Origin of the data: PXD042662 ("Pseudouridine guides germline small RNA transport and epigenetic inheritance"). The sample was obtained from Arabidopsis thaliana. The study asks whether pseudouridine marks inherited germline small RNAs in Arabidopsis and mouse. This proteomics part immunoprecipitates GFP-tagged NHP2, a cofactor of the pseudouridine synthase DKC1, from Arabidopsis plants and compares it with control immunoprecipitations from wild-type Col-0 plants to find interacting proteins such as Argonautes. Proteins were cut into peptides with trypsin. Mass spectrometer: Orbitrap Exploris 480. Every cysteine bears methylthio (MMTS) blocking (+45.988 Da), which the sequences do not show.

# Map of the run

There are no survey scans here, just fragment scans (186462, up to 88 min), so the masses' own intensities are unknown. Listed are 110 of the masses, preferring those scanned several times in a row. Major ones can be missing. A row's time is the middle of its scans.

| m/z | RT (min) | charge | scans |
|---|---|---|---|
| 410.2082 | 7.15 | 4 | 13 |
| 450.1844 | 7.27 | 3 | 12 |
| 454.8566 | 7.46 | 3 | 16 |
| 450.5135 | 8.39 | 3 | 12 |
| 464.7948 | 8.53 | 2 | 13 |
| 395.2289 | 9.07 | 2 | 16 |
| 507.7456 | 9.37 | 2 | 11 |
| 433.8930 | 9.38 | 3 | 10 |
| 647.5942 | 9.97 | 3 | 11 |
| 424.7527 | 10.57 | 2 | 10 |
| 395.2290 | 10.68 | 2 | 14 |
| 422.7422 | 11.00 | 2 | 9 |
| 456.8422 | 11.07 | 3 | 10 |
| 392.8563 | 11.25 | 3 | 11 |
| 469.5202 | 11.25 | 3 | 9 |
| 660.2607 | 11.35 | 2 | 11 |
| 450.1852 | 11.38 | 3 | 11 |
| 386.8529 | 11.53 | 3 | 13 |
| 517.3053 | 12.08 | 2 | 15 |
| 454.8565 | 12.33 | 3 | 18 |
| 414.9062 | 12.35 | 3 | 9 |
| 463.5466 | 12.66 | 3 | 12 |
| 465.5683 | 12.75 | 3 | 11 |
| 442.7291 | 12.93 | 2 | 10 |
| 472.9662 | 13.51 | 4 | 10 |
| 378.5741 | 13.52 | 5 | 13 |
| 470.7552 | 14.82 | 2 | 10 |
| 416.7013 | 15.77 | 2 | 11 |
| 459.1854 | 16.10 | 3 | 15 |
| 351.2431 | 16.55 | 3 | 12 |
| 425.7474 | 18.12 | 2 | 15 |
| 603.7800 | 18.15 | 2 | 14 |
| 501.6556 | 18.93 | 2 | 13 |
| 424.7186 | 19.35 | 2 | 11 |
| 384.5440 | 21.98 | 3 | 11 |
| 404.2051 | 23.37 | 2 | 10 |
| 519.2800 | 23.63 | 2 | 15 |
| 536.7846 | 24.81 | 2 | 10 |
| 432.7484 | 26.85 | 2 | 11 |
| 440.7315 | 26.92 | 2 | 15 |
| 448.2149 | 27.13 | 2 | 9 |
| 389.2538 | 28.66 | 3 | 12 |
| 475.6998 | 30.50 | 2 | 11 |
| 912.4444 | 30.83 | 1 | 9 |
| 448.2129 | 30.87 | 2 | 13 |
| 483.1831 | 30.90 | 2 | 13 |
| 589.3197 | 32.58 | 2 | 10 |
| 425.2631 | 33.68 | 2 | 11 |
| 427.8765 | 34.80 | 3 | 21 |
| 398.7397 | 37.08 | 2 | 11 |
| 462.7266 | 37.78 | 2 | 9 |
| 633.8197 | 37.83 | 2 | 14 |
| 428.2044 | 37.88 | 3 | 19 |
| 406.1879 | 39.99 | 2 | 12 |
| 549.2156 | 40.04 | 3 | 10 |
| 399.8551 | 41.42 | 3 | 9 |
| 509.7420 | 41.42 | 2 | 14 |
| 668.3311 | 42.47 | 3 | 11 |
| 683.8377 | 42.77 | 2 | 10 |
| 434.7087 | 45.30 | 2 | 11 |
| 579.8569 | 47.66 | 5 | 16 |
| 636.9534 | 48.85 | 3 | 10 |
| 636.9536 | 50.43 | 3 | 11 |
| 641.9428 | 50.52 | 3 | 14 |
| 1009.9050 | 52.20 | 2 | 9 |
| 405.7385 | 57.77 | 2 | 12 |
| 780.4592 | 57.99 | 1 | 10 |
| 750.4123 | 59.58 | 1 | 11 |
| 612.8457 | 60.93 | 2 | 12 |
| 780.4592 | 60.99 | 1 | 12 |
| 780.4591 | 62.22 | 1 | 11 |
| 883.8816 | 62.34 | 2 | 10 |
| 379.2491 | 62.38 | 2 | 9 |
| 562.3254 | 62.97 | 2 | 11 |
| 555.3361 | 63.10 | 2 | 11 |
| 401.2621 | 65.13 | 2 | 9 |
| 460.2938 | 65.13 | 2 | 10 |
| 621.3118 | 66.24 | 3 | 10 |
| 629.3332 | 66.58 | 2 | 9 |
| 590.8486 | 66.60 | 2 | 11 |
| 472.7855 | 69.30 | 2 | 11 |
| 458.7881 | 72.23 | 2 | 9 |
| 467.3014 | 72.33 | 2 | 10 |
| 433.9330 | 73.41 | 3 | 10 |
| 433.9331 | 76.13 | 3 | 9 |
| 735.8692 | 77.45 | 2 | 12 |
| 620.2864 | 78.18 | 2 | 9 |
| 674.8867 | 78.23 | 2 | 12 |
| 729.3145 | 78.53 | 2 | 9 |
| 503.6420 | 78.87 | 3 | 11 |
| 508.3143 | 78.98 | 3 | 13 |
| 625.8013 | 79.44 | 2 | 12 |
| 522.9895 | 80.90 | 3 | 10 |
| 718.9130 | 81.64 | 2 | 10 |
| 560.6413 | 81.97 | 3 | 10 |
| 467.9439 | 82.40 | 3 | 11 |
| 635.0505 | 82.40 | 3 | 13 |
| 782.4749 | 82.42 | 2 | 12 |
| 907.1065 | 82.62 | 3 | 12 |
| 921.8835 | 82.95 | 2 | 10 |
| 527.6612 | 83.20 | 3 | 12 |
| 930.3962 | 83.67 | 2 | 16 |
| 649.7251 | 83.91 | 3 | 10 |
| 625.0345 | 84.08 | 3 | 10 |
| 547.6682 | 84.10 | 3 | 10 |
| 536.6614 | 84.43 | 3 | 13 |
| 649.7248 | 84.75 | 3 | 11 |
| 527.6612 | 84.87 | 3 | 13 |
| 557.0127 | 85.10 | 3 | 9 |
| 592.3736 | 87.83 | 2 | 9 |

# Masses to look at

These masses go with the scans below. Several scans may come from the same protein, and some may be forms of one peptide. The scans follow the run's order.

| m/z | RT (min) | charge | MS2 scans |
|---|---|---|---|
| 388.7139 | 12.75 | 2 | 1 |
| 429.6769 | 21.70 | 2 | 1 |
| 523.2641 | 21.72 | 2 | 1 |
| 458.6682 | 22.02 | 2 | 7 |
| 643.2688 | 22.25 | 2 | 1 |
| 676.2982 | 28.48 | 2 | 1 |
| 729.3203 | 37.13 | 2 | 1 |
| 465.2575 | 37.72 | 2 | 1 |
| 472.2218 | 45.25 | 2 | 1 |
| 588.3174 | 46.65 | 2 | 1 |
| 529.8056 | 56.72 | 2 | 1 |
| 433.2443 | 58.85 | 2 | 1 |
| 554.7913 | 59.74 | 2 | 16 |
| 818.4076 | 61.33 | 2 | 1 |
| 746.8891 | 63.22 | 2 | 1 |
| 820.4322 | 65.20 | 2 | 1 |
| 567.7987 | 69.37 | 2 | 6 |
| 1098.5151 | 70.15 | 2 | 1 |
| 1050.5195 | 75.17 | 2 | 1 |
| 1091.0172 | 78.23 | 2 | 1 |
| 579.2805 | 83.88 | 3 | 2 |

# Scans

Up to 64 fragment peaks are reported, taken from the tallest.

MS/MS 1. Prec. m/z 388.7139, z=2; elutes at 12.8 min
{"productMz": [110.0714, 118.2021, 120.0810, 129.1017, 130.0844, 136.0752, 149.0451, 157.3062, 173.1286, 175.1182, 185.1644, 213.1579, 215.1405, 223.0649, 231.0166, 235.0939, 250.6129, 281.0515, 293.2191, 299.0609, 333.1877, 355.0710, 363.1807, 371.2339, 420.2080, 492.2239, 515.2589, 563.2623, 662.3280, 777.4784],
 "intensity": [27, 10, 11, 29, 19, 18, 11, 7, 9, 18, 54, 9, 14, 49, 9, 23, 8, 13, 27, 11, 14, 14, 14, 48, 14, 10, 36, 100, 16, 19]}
Matched peaks: y1 at 175.12 | y3 at 363.18 | y4 at 492.22 | y5 at 563.26 | y6 at 662.33 | b2 at 213.16 | a2 at 185.16
Putative peptide: LVAEGMR via the M+1 peak
ID confidence: highly likely
Source protein: Probable splicing factor 3A subunit 1 (At1g14650, Q8RXF1)

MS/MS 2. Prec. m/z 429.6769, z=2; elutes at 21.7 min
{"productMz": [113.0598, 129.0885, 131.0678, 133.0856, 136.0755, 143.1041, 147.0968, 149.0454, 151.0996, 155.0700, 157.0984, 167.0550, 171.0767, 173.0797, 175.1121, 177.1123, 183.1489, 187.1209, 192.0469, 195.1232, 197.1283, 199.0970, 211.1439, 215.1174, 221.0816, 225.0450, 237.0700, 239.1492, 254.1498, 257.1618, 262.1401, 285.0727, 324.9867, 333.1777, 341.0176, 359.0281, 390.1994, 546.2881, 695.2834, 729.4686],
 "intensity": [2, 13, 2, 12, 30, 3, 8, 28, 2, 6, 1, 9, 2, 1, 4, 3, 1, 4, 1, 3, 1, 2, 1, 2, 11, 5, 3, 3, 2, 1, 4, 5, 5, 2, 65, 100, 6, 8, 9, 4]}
Matched peaks: y2 at 262.14 | y3 at 333.18 | y4 at 390.20 | y6 at 546.29 | y7 at 695.28 | a2 at 285.07 | imm(Y) at 136.08
Putative peptide: YCGVGADK
ID confidence: highly likely
Source protein: Glutamine synthetase, chloroplastic/mitochondrial (GLN2, Q43127) (or a close relative)

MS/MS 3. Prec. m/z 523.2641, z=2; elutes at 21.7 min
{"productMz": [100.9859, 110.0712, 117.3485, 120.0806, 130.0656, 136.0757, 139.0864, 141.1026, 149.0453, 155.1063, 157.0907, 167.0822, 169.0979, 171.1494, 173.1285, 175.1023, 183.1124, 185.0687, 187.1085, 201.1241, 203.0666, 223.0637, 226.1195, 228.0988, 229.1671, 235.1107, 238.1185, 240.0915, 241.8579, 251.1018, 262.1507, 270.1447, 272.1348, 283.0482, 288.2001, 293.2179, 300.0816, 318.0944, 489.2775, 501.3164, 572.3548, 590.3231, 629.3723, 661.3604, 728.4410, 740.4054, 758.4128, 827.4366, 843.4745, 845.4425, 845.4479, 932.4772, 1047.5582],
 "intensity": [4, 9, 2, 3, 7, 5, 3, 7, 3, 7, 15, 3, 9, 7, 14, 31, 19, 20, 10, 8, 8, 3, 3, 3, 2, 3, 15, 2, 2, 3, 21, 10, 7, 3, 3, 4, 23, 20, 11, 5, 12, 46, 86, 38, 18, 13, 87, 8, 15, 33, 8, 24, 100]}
Matched peaks: y2 at 288.20 | y4 at 501.32 | y5 at 572.35 | y6 at 629.37 | y7 at 728.44 | y8 at 843.47 | b2 at 203.07 | b3 at 318.09 | b3-H2O at 300.08
Putative peptide: DSDVGANVIR
ID confidence: highly likely
Source protein: DNA-directed RNA polymerase I subunit 1 (NRPA1, Q9SVY0)
Another precursor seems to contribute: LSSPATLNSR (2+), giving b2 at 201.12 | y2 at 262.15 | y4 at 489.28 | y5 at 590.32 | y6 at 661.36 | y7 at 758.41 | y8 at 845.45 | y9 at 932.48

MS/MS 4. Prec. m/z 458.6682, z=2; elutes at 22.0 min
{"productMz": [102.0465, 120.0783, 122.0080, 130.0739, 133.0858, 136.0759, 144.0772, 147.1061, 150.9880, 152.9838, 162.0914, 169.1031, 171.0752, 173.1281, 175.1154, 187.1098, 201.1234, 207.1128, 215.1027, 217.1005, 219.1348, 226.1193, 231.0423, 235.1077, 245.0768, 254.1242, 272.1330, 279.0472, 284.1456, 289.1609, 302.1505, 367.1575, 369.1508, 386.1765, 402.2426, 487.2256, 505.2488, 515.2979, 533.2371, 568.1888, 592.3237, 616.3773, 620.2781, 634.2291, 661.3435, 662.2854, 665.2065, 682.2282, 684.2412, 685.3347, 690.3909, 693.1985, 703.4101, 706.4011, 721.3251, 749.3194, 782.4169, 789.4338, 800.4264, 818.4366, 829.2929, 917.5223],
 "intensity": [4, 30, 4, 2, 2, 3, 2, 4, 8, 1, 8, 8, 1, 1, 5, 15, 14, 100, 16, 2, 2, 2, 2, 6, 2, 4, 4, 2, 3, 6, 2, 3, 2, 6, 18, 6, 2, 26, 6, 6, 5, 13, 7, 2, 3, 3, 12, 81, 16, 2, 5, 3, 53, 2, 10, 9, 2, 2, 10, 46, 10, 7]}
Matched peaks: y4 at 568.19 | y5 at 682.23 | y6 at 829.29 | b2 at 235.11 | b4 at 505.25 | b5 at 620.28 | b6 at 749.32 | y2-H2O at 279.05 | y5-NH3 at 665.21 | a2 at 207.11 | a6 at 721.33 | internal-N(deam)E at 245.08 | internal-RN(deam) at 272.13 | internal-NRN(deam) at 386.18 | imm(F) at 120.08
Putative peptide: SFNRN(deam)EC
ID confidence: almost certain

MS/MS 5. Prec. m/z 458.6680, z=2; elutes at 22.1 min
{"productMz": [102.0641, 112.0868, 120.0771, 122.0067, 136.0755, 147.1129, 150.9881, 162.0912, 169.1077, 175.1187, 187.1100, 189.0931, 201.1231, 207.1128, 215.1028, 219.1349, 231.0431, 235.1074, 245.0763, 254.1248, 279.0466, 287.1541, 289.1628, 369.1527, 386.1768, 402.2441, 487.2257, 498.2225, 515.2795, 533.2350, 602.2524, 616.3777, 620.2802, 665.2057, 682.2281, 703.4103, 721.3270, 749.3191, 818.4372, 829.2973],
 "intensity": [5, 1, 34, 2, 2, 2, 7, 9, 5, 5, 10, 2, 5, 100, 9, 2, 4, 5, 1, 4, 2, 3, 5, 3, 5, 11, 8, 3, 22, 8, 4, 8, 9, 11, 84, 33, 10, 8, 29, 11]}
The same precursor as scan 4 and at about the same time. Recurring here: that scan's b2, b5, b6, y5 and y6.
Matched peaks: y5 at 682.23 | y6 at 829.30 | b2 at 235.11 | b5 at 620.28 | b6 at 749.32 | y2-H2O at 279.05 | y5-NH3 at 665.21 | a2 at 207.11 | a6 at 721.33 | internal-N(deam)E at 245.08 | internal-NRN(deam) at 386.18 | imm(R-NH3) at 112.09
Putative peptide: SFNRN(deam)EC
ID confidence: about even
Other contenders: SFN(deam)RNEC, about even

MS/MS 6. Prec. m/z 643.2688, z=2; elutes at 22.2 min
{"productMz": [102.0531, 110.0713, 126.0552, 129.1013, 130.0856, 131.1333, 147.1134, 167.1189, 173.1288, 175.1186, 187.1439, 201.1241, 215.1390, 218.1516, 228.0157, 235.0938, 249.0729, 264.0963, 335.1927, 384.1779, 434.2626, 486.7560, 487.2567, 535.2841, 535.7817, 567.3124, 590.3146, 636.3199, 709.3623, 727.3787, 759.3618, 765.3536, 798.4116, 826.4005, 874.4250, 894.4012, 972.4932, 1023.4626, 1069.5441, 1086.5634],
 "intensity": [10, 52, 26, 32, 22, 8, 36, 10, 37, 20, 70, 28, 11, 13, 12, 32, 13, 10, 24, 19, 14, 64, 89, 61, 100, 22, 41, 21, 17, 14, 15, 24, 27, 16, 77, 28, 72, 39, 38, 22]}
Matched peaks: y1 at 147.11 | y3 at 335.19 | y4 at 434.26 | y6 at 636.32 | y7 at 765.35 | y8 at 894.40 | y9 at 1023.46 | y1-H2O at 129.10 | y1-NH3 at 130.09 | a2 at 235.09
Putative peptide: LCEEESDVTSK
ID confidence: almost certain
Source protein: Pentatricopeptide repeat-containing protein At1g02150 (At1g02150, Q8LPS6)

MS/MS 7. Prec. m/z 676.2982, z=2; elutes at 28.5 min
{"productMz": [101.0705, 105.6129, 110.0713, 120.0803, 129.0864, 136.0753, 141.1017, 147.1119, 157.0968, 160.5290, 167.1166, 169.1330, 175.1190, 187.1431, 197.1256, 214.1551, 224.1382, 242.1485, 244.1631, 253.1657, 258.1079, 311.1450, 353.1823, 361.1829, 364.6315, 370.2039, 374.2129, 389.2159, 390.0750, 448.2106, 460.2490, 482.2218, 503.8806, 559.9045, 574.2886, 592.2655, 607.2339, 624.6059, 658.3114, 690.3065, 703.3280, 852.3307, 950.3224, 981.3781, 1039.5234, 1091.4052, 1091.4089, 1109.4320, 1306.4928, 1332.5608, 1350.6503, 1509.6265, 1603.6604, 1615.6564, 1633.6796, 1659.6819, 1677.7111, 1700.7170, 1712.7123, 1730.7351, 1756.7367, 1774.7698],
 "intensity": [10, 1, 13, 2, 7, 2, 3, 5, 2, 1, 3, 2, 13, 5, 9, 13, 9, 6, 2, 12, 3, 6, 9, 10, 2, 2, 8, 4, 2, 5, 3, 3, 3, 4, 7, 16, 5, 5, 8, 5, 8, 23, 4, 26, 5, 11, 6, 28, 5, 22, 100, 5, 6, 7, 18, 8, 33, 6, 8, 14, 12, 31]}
Matched peaks: y1 at 175.12 | y3 at 361.18 | y4 at 460.25 | y5 at 574.29 | y6 at 703.33 | y7 at 852.33 | y8 at 981.38 | y9 at 1109.43 | b2 at 242.15 | b3 at 370.20 | y9-H2O at 1091.41 | b2-H2O at 224.14 | b3-NH3 at 353.18 | b4-NH3 at 482.22 | a1 at 101.07 | a2 at 214.16
Putative peptide: QLQECENVGER via the M+1 peak
ID confidence: highly likely
Source protein: DNA-directed RNA polymerase I subunit 1 (NRPA1, Q9SVY0)

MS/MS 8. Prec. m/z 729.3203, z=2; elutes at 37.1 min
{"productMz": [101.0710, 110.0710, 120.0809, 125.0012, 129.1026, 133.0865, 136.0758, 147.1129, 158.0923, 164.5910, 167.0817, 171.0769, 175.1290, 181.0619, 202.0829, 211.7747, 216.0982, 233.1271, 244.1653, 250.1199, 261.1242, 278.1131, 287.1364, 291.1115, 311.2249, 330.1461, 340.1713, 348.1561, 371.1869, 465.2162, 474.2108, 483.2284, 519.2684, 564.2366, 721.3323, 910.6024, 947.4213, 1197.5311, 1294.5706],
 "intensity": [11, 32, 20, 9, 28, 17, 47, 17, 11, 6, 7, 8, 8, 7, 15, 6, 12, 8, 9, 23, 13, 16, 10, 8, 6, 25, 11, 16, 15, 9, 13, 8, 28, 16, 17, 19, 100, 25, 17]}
Matched peaks: y4 at 519.27 | y6 at 721.33 | y8 at 947.42 | y8^2+ at 474.21 | y10 at 1197.53 | y11 at 1294.57 | b2 at 261.12 | b3 at 348.16 | y1-NH3 at 158.09 | y8-H2O^2+ at 465.22 | b3-H2O at 330.15 | a2 at 233.13 | imm(Y) at 136.08
Putative peptide: YPSYPESN(deam)GTWR
ID confidence: almost certain
Source protein: Beta-amylase 3, chloroplastic (BAM3, O23553)

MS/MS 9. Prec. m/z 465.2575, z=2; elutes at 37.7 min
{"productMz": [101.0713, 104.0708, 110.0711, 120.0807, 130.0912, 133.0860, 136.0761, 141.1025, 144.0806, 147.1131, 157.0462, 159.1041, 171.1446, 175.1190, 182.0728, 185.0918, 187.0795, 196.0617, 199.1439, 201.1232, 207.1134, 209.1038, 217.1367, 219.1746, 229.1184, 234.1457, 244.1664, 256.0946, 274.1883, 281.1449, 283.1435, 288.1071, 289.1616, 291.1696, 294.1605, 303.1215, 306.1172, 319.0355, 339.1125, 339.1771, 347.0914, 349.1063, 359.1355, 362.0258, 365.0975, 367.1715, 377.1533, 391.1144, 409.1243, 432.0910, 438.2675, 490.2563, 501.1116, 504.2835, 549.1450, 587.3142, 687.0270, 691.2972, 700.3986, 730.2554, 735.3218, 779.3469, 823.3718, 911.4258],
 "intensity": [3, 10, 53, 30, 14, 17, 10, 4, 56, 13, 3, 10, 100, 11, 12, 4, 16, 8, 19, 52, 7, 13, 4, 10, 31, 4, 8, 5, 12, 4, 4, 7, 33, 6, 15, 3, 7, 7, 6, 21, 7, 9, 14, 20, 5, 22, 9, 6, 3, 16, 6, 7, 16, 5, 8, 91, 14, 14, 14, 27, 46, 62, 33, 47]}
Matched peaks: y1 at 175.12 | y2 at 274.19 | y5 at 587.31 | y5^2+ at 294.16 | y6 at 700.40 | b2 at 229.12 | a2 at 201.12
Putative peptide: DLLPSEVR via the M+1 peak
ID confidence: highly likely
Source protein: DNA-directed RNA polymerase I subunit 1 (NRPA1, Q9SVY0)

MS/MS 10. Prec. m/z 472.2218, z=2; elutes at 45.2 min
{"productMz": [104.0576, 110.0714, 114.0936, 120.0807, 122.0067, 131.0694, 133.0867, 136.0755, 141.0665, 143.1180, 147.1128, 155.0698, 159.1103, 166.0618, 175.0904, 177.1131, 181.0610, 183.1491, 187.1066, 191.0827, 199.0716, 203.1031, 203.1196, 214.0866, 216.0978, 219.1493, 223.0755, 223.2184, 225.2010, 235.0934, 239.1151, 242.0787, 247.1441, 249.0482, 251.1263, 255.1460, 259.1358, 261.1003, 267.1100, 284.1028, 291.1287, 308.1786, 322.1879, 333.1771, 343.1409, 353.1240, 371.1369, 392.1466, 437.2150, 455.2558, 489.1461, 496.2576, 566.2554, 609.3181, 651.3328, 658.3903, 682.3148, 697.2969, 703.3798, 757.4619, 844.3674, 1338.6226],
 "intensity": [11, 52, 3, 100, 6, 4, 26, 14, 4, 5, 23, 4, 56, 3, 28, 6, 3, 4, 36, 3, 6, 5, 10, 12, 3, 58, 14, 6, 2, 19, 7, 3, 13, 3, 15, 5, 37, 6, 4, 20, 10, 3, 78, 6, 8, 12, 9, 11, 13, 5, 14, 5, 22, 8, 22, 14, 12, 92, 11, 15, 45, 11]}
Matched peaks: y2 at 322.19 | y3 at 437.22 | y4 at 566.26 | y5 at 697.30 | y6 at 844.37 | b2 at 247.14 | a2 at 219.15 | internal-EDF at 392.15 | imm(F) at 120.08
Putative peptide: VFMEDFR
ID confidence: almost certain
Source protein: High mobility group B protein 3 (HMGB3, P93047) (or a close relative)

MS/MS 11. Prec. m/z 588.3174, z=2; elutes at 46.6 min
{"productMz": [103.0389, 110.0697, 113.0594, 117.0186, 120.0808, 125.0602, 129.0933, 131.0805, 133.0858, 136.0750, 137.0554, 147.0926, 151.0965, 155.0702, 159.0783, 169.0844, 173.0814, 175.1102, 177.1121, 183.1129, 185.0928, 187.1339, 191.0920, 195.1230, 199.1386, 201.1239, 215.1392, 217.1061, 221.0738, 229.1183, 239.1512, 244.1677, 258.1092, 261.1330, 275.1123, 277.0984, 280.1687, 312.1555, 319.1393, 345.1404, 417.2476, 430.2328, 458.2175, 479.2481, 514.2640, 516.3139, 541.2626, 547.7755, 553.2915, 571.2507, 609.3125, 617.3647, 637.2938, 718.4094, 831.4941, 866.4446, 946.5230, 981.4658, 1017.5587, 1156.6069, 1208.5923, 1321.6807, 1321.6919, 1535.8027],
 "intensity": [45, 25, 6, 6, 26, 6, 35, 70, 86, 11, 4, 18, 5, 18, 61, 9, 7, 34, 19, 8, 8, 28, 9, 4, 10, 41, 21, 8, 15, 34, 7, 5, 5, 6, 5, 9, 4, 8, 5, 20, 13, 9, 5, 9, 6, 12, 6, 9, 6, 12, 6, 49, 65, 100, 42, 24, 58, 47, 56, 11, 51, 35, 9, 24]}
Matched peaks: y3 at 417.25 | y4 at 516.31 | y5 at 617.36 | y6 at 718.41 | y7 at 831.49 | y8 at 946.52 | y9 at 1017.56 | b2 at 159.08 | b4 at 345.14 | b6-H2O at 541.26 | a2 at 131.08 | internal-AAD at 258.11
Putative peptide: SAADLTTVLER
ID confidence: almost certain
Source protein: Probable splicing factor 3A subunit 1 (At1g14650, Q8RXF1)

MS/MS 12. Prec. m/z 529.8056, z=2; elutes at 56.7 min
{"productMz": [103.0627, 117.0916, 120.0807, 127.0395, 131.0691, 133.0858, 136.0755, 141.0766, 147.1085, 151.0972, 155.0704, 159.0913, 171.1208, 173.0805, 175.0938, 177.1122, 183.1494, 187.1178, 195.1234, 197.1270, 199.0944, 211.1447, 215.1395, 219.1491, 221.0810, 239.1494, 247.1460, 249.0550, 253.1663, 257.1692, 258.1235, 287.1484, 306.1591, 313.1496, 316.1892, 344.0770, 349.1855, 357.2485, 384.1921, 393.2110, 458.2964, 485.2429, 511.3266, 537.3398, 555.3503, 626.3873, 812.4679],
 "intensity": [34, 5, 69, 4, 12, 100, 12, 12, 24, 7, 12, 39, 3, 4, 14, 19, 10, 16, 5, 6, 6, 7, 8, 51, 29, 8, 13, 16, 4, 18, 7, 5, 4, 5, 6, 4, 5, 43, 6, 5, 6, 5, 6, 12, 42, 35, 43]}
Matched peaks: y3 at 357.25 | y4 at 458.30 | y5 at 555.35 | y6 at 626.39 | y7 at 812.47 | b2 at 247.15 | y5-H2O at 537.34 | a2 at 219.15 | internal-PL-CO at 183.15 | internal-PL at 211.14 | internal-WA at 258.12 | imm(F) at 120.08 | imm(W) at 159.09
Putative peptide: VFWAPTPLK
ID confidence: almost certain
Source protein: Uncharacterized protein AT4g32610 (F4D11.190, O65538)

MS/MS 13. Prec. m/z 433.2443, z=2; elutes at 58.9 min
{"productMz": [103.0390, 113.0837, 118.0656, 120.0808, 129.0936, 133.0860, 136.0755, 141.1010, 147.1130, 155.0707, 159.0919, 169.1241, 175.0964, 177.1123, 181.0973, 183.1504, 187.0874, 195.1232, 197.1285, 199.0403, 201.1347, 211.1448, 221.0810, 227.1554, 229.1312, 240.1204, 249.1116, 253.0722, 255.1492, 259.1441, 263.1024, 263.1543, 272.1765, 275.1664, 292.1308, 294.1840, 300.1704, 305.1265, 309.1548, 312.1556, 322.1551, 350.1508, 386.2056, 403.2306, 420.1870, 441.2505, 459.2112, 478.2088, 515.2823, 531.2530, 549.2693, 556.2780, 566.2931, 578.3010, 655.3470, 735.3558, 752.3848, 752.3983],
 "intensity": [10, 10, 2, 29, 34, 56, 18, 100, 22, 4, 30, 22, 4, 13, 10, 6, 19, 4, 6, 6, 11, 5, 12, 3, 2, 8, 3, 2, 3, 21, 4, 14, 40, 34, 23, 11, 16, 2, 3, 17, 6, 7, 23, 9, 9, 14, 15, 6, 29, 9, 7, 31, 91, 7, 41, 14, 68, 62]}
Matched peaks: y1 at 147.11 | y2 at 294.18 | y3 at 441.25 | y4 at 556.28 | y5 at 655.35 | y6 at 752.40 | b2 at 211.14 | a2 at 183.15 | internal-PVD at 312.16 | imm(F) at 120.08
Putative peptide: LPVDFFK
ID confidence: almost certain
Source protein: DNA-directed RNA polymerase I subunit 1 (NRPA1, Q9SVY0)

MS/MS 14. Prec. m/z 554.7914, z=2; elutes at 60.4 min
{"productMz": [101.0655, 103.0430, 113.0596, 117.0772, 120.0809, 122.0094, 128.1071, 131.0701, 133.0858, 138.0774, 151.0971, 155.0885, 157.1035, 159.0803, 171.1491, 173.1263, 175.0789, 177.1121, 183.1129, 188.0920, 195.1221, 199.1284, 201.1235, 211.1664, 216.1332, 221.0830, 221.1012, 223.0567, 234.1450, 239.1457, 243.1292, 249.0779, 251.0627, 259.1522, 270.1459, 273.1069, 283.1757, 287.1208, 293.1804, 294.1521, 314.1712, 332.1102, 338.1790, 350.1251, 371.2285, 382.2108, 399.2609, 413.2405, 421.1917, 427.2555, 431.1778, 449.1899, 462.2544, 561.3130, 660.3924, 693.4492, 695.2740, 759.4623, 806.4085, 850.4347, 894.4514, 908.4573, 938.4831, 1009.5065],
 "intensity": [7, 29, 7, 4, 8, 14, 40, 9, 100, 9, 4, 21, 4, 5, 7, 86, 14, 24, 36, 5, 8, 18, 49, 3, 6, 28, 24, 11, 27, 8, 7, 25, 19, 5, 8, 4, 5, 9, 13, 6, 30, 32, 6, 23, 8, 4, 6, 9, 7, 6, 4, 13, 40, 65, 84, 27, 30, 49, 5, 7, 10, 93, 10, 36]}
Matched peaks: y2 at 234.15 | y4 at 462.25 | y6 at 660.39 | y7 at 759.46 | y8 at 908.46 | y9 at 1009.51 | b2 at 201.12 | b4 at 449.19 | y2-H2O at 216.13 | y7-H2O^2+ at 371.23 | b2-H2O at 183.11 | b3-H2O at 332.11 | b4-H2O at 431.18 | a2 at 173.13 | a4 at 421.19 | internal-VVD at 314.17 | internal-VVVD at 413.24 | internal-VVDI at 427.26
Putative peptide: VTCVVVDISK
ID confidence: almost certain

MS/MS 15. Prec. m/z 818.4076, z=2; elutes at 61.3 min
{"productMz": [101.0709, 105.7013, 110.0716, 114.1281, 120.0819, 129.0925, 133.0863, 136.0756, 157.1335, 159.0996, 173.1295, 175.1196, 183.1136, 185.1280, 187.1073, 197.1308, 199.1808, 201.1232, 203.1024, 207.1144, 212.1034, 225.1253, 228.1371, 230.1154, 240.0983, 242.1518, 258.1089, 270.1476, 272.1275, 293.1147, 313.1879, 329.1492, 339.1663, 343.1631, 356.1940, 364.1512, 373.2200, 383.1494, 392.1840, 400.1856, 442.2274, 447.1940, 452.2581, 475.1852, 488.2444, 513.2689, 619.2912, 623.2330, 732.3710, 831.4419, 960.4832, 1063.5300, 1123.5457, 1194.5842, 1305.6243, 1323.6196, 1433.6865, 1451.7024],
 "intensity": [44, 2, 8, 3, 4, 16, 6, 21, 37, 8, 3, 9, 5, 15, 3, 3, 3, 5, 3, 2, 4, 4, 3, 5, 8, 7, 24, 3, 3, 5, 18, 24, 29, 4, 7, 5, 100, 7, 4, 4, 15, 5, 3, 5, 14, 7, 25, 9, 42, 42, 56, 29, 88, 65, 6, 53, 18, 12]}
Matched peaks: y1 at 175.12 | y3 at 373.22 | y4 at 488.24 | y5 at 619.29 | y6 at 732.37 | y7 at 831.44 | y8 at 960.48 | y9 at 1123.55 | y10 at 1194.58 | y11 at 1323.62 | y12 at 1451.70 | b2 at 185.13 | b3 at 313.19 | b4 at 442.23 | b5 at 513.27 | y3-NH3 at 356.19 | y11-H2O at 1305.62 | y12-H2O at 1433.69 | a2 at 157.13 | internal-QE-CO at 230.12 | internal-QE-H2O at 240.10 | internal-IQ at 242.15 | internal-QE at 258.11 | internal-YE at 293.11 | internal-EAY at 364.15 | internal-YEV at 392.18 | imm(Q) at 101.07 | imm(Y) at 136.08
Putative peptide: AIQEAYEVLMDPTR
ID confidence: almost certain
Source protein: Putative cell division related protein; 50012-47994 (F24K9.12, Q9CAY2)

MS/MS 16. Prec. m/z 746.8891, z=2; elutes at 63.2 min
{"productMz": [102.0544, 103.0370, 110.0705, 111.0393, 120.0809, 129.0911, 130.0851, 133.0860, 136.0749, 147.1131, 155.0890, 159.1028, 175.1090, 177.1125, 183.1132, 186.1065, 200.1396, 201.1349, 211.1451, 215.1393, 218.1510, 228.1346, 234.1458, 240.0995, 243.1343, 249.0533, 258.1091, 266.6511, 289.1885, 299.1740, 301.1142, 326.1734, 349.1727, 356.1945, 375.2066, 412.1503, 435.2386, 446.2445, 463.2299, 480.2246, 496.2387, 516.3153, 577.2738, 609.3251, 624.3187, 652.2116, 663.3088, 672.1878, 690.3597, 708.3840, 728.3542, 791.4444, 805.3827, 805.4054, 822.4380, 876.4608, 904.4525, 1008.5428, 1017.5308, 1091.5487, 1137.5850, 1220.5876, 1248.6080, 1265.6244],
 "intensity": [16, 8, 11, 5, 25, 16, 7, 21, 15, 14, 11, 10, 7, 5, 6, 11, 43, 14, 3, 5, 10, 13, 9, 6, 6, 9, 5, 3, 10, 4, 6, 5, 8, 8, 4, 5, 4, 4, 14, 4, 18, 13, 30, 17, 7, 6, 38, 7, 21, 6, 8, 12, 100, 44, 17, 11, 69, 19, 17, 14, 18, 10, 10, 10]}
Matched peaks: y1 at 147.11 | y2 at 234.15 | y3 at 349.17 | y4 at 496.24 | y5 at 609.33 | y7 at 822.44 | y9 at 1008.54 | y10 at 1137.59 | b2 at 228.13 | b3 at 356.19 | y1-NH3 at 130.09 | y7-NH3 at 805.41 | y11-NH3 at 1248.61 | y11-H2O^2+ at 624.32 | a2 at 200.14 | imm(E) at 102.05 | imm(F) at 120.08
Putative peptide: NLQESVNVLFDSK
ID confidence: almost certain
Source protein: DNA-directed RNA polymerase I subunit 1 (NRPA1, Q9SVY0)

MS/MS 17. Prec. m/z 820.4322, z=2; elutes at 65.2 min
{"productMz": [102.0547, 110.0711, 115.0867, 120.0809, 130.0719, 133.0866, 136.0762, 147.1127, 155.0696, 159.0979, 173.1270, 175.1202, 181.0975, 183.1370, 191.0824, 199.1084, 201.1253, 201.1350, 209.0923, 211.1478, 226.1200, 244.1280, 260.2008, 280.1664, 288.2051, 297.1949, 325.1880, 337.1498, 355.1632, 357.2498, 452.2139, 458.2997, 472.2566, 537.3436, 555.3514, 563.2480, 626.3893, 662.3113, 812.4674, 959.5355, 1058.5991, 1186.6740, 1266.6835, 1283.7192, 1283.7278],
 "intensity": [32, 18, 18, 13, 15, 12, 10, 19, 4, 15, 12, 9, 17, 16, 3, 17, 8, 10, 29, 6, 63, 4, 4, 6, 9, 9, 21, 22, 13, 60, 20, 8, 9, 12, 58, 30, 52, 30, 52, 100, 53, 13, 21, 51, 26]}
Matched peaks: y1 at 147.11 | y2 at 260.20 | y3 at 357.25 | y4 at 458.30 | y5 at 555.35 | y6 at 626.39 | y7 at 812.47 | y8 at 959.54 | y9 at 1058.60 | y10 at 1186.67 | y11 at 1283.72 | y5-H2O at 537.34 | y11-NH3 at 1266.68 | b2-H2O at 209.09 | b5-H2O at 563.25 | b6-H2O at 662.31 | a1 at 102.05 | a2 at 199.11 | internal-PQ at 226.12 | internal-PQV at 325.19 | internal-EPQ-H2O at 337.15 | internal-EPQ at 355.16 | internal-PEPQ at 452.21 | internal-PQVF at 472.26 | imm(F) at 120.08
Putative peptide: EPEPQVFWAPTPLK via the M+1 peak
ID confidence: almost certain
Source protein: Uncharacterized protein AT4g32610 (F4D11.190, O65538)

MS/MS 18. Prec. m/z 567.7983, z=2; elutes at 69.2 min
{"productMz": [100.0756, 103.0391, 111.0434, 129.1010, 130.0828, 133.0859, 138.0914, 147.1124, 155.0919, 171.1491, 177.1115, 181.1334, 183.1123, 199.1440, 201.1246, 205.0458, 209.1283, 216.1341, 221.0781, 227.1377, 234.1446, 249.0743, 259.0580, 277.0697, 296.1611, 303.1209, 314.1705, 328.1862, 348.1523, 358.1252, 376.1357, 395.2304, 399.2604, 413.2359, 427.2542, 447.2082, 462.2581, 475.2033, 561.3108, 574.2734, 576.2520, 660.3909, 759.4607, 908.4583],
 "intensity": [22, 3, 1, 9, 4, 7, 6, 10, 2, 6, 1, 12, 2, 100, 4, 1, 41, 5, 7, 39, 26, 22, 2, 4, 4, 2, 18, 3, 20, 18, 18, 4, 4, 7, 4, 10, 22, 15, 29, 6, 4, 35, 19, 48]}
Compared with scan 14, the neutral mass is about 26.01 Da heavier. Recurring here: scan 14's y2, y4, y6, y7 and y8. Moved by the same mass: that scan's b2 to 227.14, b4 to 475.20.
Matched peaks: y1 at 147.11 | y2 at 234.14 | y4 at 462.26 | y6 at 660.39 | y7 at 759.46 | y8 at 908.46 | b2 at 227.14 | b3 at 376.14 | b4 at 475.20 | b5 at 574.27 | y1-H2O at 129.10 | y2-H2O at 216.13 | b2-H2O at 209.13 | b3-H2O at 358.13 | a2 at 199.14 | a4 at 447.21 | internal-IS-H2O at 183.11 | internal-IS at 201.12 | internal-CV-CO at 221.08 | internal-CV at 249.07 | internal-VVD at 314.17 | internal-VDI at 328.19 | internal-VVVD at 413.24 | internal-VVDI at 427.25
Putative peptide: (+26)-VTCVVVDISK
ID confidence: highly likely

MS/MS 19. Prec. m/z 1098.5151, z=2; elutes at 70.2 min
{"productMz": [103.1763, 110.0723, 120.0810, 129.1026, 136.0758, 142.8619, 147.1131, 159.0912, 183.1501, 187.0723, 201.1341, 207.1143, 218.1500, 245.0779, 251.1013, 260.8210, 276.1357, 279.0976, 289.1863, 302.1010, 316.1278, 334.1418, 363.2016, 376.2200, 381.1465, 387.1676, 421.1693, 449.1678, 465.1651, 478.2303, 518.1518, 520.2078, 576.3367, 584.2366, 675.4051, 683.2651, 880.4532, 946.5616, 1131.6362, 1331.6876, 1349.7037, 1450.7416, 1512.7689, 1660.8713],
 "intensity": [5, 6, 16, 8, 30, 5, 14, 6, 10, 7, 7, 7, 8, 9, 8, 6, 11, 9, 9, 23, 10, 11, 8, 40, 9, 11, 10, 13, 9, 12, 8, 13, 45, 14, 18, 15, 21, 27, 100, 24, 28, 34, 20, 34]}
Matched peaks: y3 at 363.20 | y4 at 478.23 | y8 at 880.45 | y13 at 1450.74 | y15 at 1660.87 | b2 at 245.08 | b3 at 302.10 | imm(F) at 120.08
Putative peptide: DEGSM(ox)PIQNTNLFAALDTSR
ID confidence: highly likely
Source protein: Uncharacterized protein AT4g32610 (F4D11.190, O65538)

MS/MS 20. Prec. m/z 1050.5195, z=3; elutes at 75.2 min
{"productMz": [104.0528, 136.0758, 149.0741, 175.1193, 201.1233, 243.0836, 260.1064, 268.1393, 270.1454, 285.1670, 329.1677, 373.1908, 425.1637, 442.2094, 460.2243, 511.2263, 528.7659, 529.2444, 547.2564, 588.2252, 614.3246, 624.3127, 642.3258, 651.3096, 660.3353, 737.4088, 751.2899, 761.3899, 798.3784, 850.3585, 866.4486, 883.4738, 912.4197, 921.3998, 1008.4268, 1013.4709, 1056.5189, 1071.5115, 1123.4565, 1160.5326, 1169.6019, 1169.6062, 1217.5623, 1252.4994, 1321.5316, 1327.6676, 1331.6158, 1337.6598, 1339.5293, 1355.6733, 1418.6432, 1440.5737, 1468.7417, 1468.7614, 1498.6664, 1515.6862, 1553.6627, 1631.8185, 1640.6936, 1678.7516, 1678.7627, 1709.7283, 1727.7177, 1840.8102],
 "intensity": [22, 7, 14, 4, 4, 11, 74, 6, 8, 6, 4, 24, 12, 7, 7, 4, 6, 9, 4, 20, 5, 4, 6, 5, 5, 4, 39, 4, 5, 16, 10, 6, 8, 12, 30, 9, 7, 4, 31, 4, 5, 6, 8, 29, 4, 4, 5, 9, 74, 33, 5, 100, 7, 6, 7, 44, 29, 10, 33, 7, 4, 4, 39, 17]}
Matched peaks: b2 at 285.17 | b6 at 624.31 | b7 at 737.41 | b8 at 866.45 | b2-NH3 at 268.14 | imm(Y) at 136.08
Putative peptide: QRPGQGLEWIGEINPNDGRSNYNEKFK via the M+3 peak
ID confidence: about even

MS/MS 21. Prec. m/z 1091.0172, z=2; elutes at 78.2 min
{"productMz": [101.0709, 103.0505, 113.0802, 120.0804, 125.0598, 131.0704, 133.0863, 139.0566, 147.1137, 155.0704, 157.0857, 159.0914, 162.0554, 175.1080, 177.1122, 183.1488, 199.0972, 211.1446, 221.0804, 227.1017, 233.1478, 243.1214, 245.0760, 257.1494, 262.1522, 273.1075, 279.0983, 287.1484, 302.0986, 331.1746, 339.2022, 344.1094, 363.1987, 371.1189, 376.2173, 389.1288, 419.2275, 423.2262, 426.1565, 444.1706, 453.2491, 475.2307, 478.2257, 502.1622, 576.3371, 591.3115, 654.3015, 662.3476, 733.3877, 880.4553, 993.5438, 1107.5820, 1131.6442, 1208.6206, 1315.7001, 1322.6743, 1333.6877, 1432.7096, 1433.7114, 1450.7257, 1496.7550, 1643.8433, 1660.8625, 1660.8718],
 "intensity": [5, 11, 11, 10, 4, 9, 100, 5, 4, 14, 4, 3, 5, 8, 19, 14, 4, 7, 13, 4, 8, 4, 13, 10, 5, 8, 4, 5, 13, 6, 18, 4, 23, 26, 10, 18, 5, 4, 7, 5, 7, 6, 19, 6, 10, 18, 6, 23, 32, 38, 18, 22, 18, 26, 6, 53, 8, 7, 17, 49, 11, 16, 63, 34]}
Matched peaks: y2 at 262.15 | y3 at 363.20 | y4 at 478.23 | y5 at 591.31 | y6 at 662.35 | y7 at 733.39 | y8 at 880.46 | y9 at 993.54 | y10 at 1107.58 | y11 at 1208.62 | y12 at 1322.67 | y13 at 1450.73 | y15 at 1660.86 | b2 at 245.08 | b3 at 302.10 | b4 at 389.13 | y13-H2O at 1432.71 | y13-NH3 at 1433.71 | y15-NH3 at 1643.84 | b4-H2O at 371.12 | b5-H2O at 502.16 | internal-PI-CO at 183.15 | internal-PI at 211.14 | internal-PIQ at 339.20 | internal-PIQN at 453.25 | imm(Q) at 101.07 | imm(F) at 120.08
Putative peptide: DEGSMPIQNTNLFAALDTSR via the M+1 peak
ID confidence: almost certain
Source protein: Uncharacterized protein AT4g32610 (F4D11.190, O65538)

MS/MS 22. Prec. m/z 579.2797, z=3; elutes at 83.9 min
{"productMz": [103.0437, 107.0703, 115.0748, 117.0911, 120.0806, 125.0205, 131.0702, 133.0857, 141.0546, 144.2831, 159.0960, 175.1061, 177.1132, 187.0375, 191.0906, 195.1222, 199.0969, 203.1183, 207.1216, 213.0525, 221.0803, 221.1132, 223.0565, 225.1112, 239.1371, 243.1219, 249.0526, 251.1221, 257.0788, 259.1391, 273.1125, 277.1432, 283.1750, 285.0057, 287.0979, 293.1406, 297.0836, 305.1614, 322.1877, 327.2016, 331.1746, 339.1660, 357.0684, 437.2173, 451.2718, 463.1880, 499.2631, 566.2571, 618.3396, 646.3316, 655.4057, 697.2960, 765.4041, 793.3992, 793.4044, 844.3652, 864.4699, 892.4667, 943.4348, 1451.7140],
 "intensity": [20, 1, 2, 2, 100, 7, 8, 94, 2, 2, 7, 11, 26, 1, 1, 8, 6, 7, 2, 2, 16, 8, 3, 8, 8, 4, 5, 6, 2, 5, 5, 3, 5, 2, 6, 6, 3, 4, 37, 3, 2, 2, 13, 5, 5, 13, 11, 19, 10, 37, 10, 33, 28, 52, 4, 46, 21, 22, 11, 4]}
Relative to scan 10, this peptide measures about 792.39 Da heavier. The peaks in common include scan 10's y2, y3, y4, y5 and y6.
Matched peaks: y2 at 322.19 | y3 at 437.22 | y4 at 566.26 | y5 at 697.30 | y6 at 844.37 | y7 at 943.43 | b5 at 499.26 | b6 at 646.33 | b7 at 793.40 | b8 at 892.47 | y2-NH3 at 305.16 | a6 at 618.34 | a7 at 765.40 | a8 at 864.47 | imm(F) at 120.08
Putative peptide: RPSSAFFVFMEDFR
ID confidence: almost certain
Source protein: High mobility group B protein 3 (HMGB3, P93047)

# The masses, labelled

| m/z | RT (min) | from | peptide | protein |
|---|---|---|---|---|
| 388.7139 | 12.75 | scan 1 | LVAEGMR via the M+1 peak | At1g14650 |
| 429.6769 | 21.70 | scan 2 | YCGVGADK | GLN2 (or a close relative) |
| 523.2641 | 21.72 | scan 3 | DSDVGANVIR | NRPA1 |
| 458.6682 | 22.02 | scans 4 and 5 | SFNRN(deam)EC | - |
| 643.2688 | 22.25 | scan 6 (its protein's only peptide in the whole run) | LCEEESDVTSK | At1g02150 (rests on one peptide) |
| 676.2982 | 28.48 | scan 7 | QLQECENVGER via the M+1 peak | NRPA1 |
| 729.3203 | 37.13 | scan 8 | YPSYPESN(deam)GTWR | BAM3 |
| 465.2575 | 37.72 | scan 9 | DLLPSEVR via the M+1 peak | NRPA1 |
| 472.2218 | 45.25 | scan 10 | VFMEDFR | HMGB3 (or a close relative) |
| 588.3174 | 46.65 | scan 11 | SAADLTTVLER | At1g14650 |
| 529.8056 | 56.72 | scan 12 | VFWAPTPLK | F4D11.190 |
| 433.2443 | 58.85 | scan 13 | LPVDFFK | NRPA1 |
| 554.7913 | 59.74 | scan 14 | VTCVVVDISK | - |
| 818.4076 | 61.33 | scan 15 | AIQEAYEVLMDPTR | F24K9.12 |
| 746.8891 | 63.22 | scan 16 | NLQESVNVLFDSK | NRPA1 |
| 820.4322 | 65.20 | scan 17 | EPEPQVFWAPTPLK via the M+1 peak | F4D11.190 |
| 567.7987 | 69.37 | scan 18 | (+26)-VTCVVVDISK | - |
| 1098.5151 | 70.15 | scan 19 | DEGSM(ox)PIQNTNLFAALDTSR | F4D11.190 |
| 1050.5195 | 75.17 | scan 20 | QRPGQGLEWIGEINPNDGRSNYNEKFK via the M+3 peak (only a guess) | - |
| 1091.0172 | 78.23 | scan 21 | DEGSMPIQNTNLFAALDTSR via the M+1 peak | F4D11.190 |
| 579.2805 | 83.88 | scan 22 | RPSSAFFVFMEDFR | HMGB3 |

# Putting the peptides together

- Scans 1 and 11: 2 peptides of Probable splicing factor 3A subunit 1 (At1g14650, Q8RXF1). These scans cover residues 259-269 and 363-369 of its 785 residues.
- Scans 3, 7, 9, 13 and 16: 5 peptides of DNA-directed RNA polymerase I subunit 1 (NRPA1, Q9SVY0). These scans cover residues 238-247, 301-308, 401-413, 743-749 and 856-866 of its 1670 residues.
- Scans 10 and 22: 2 peptides of High mobility group B protein 3 (HMGB3, P93047). These scans cover residues 37-50 of its 141 residues. 1 of the peptides could also come from a close relative.
- Scans 12, 17, 19 and 21: 3 peptides of Uncharacterized protein AT4g32610 (F4D11.190, O65538). These scans cover residues 9-28 and 51-64 of its 557 residues.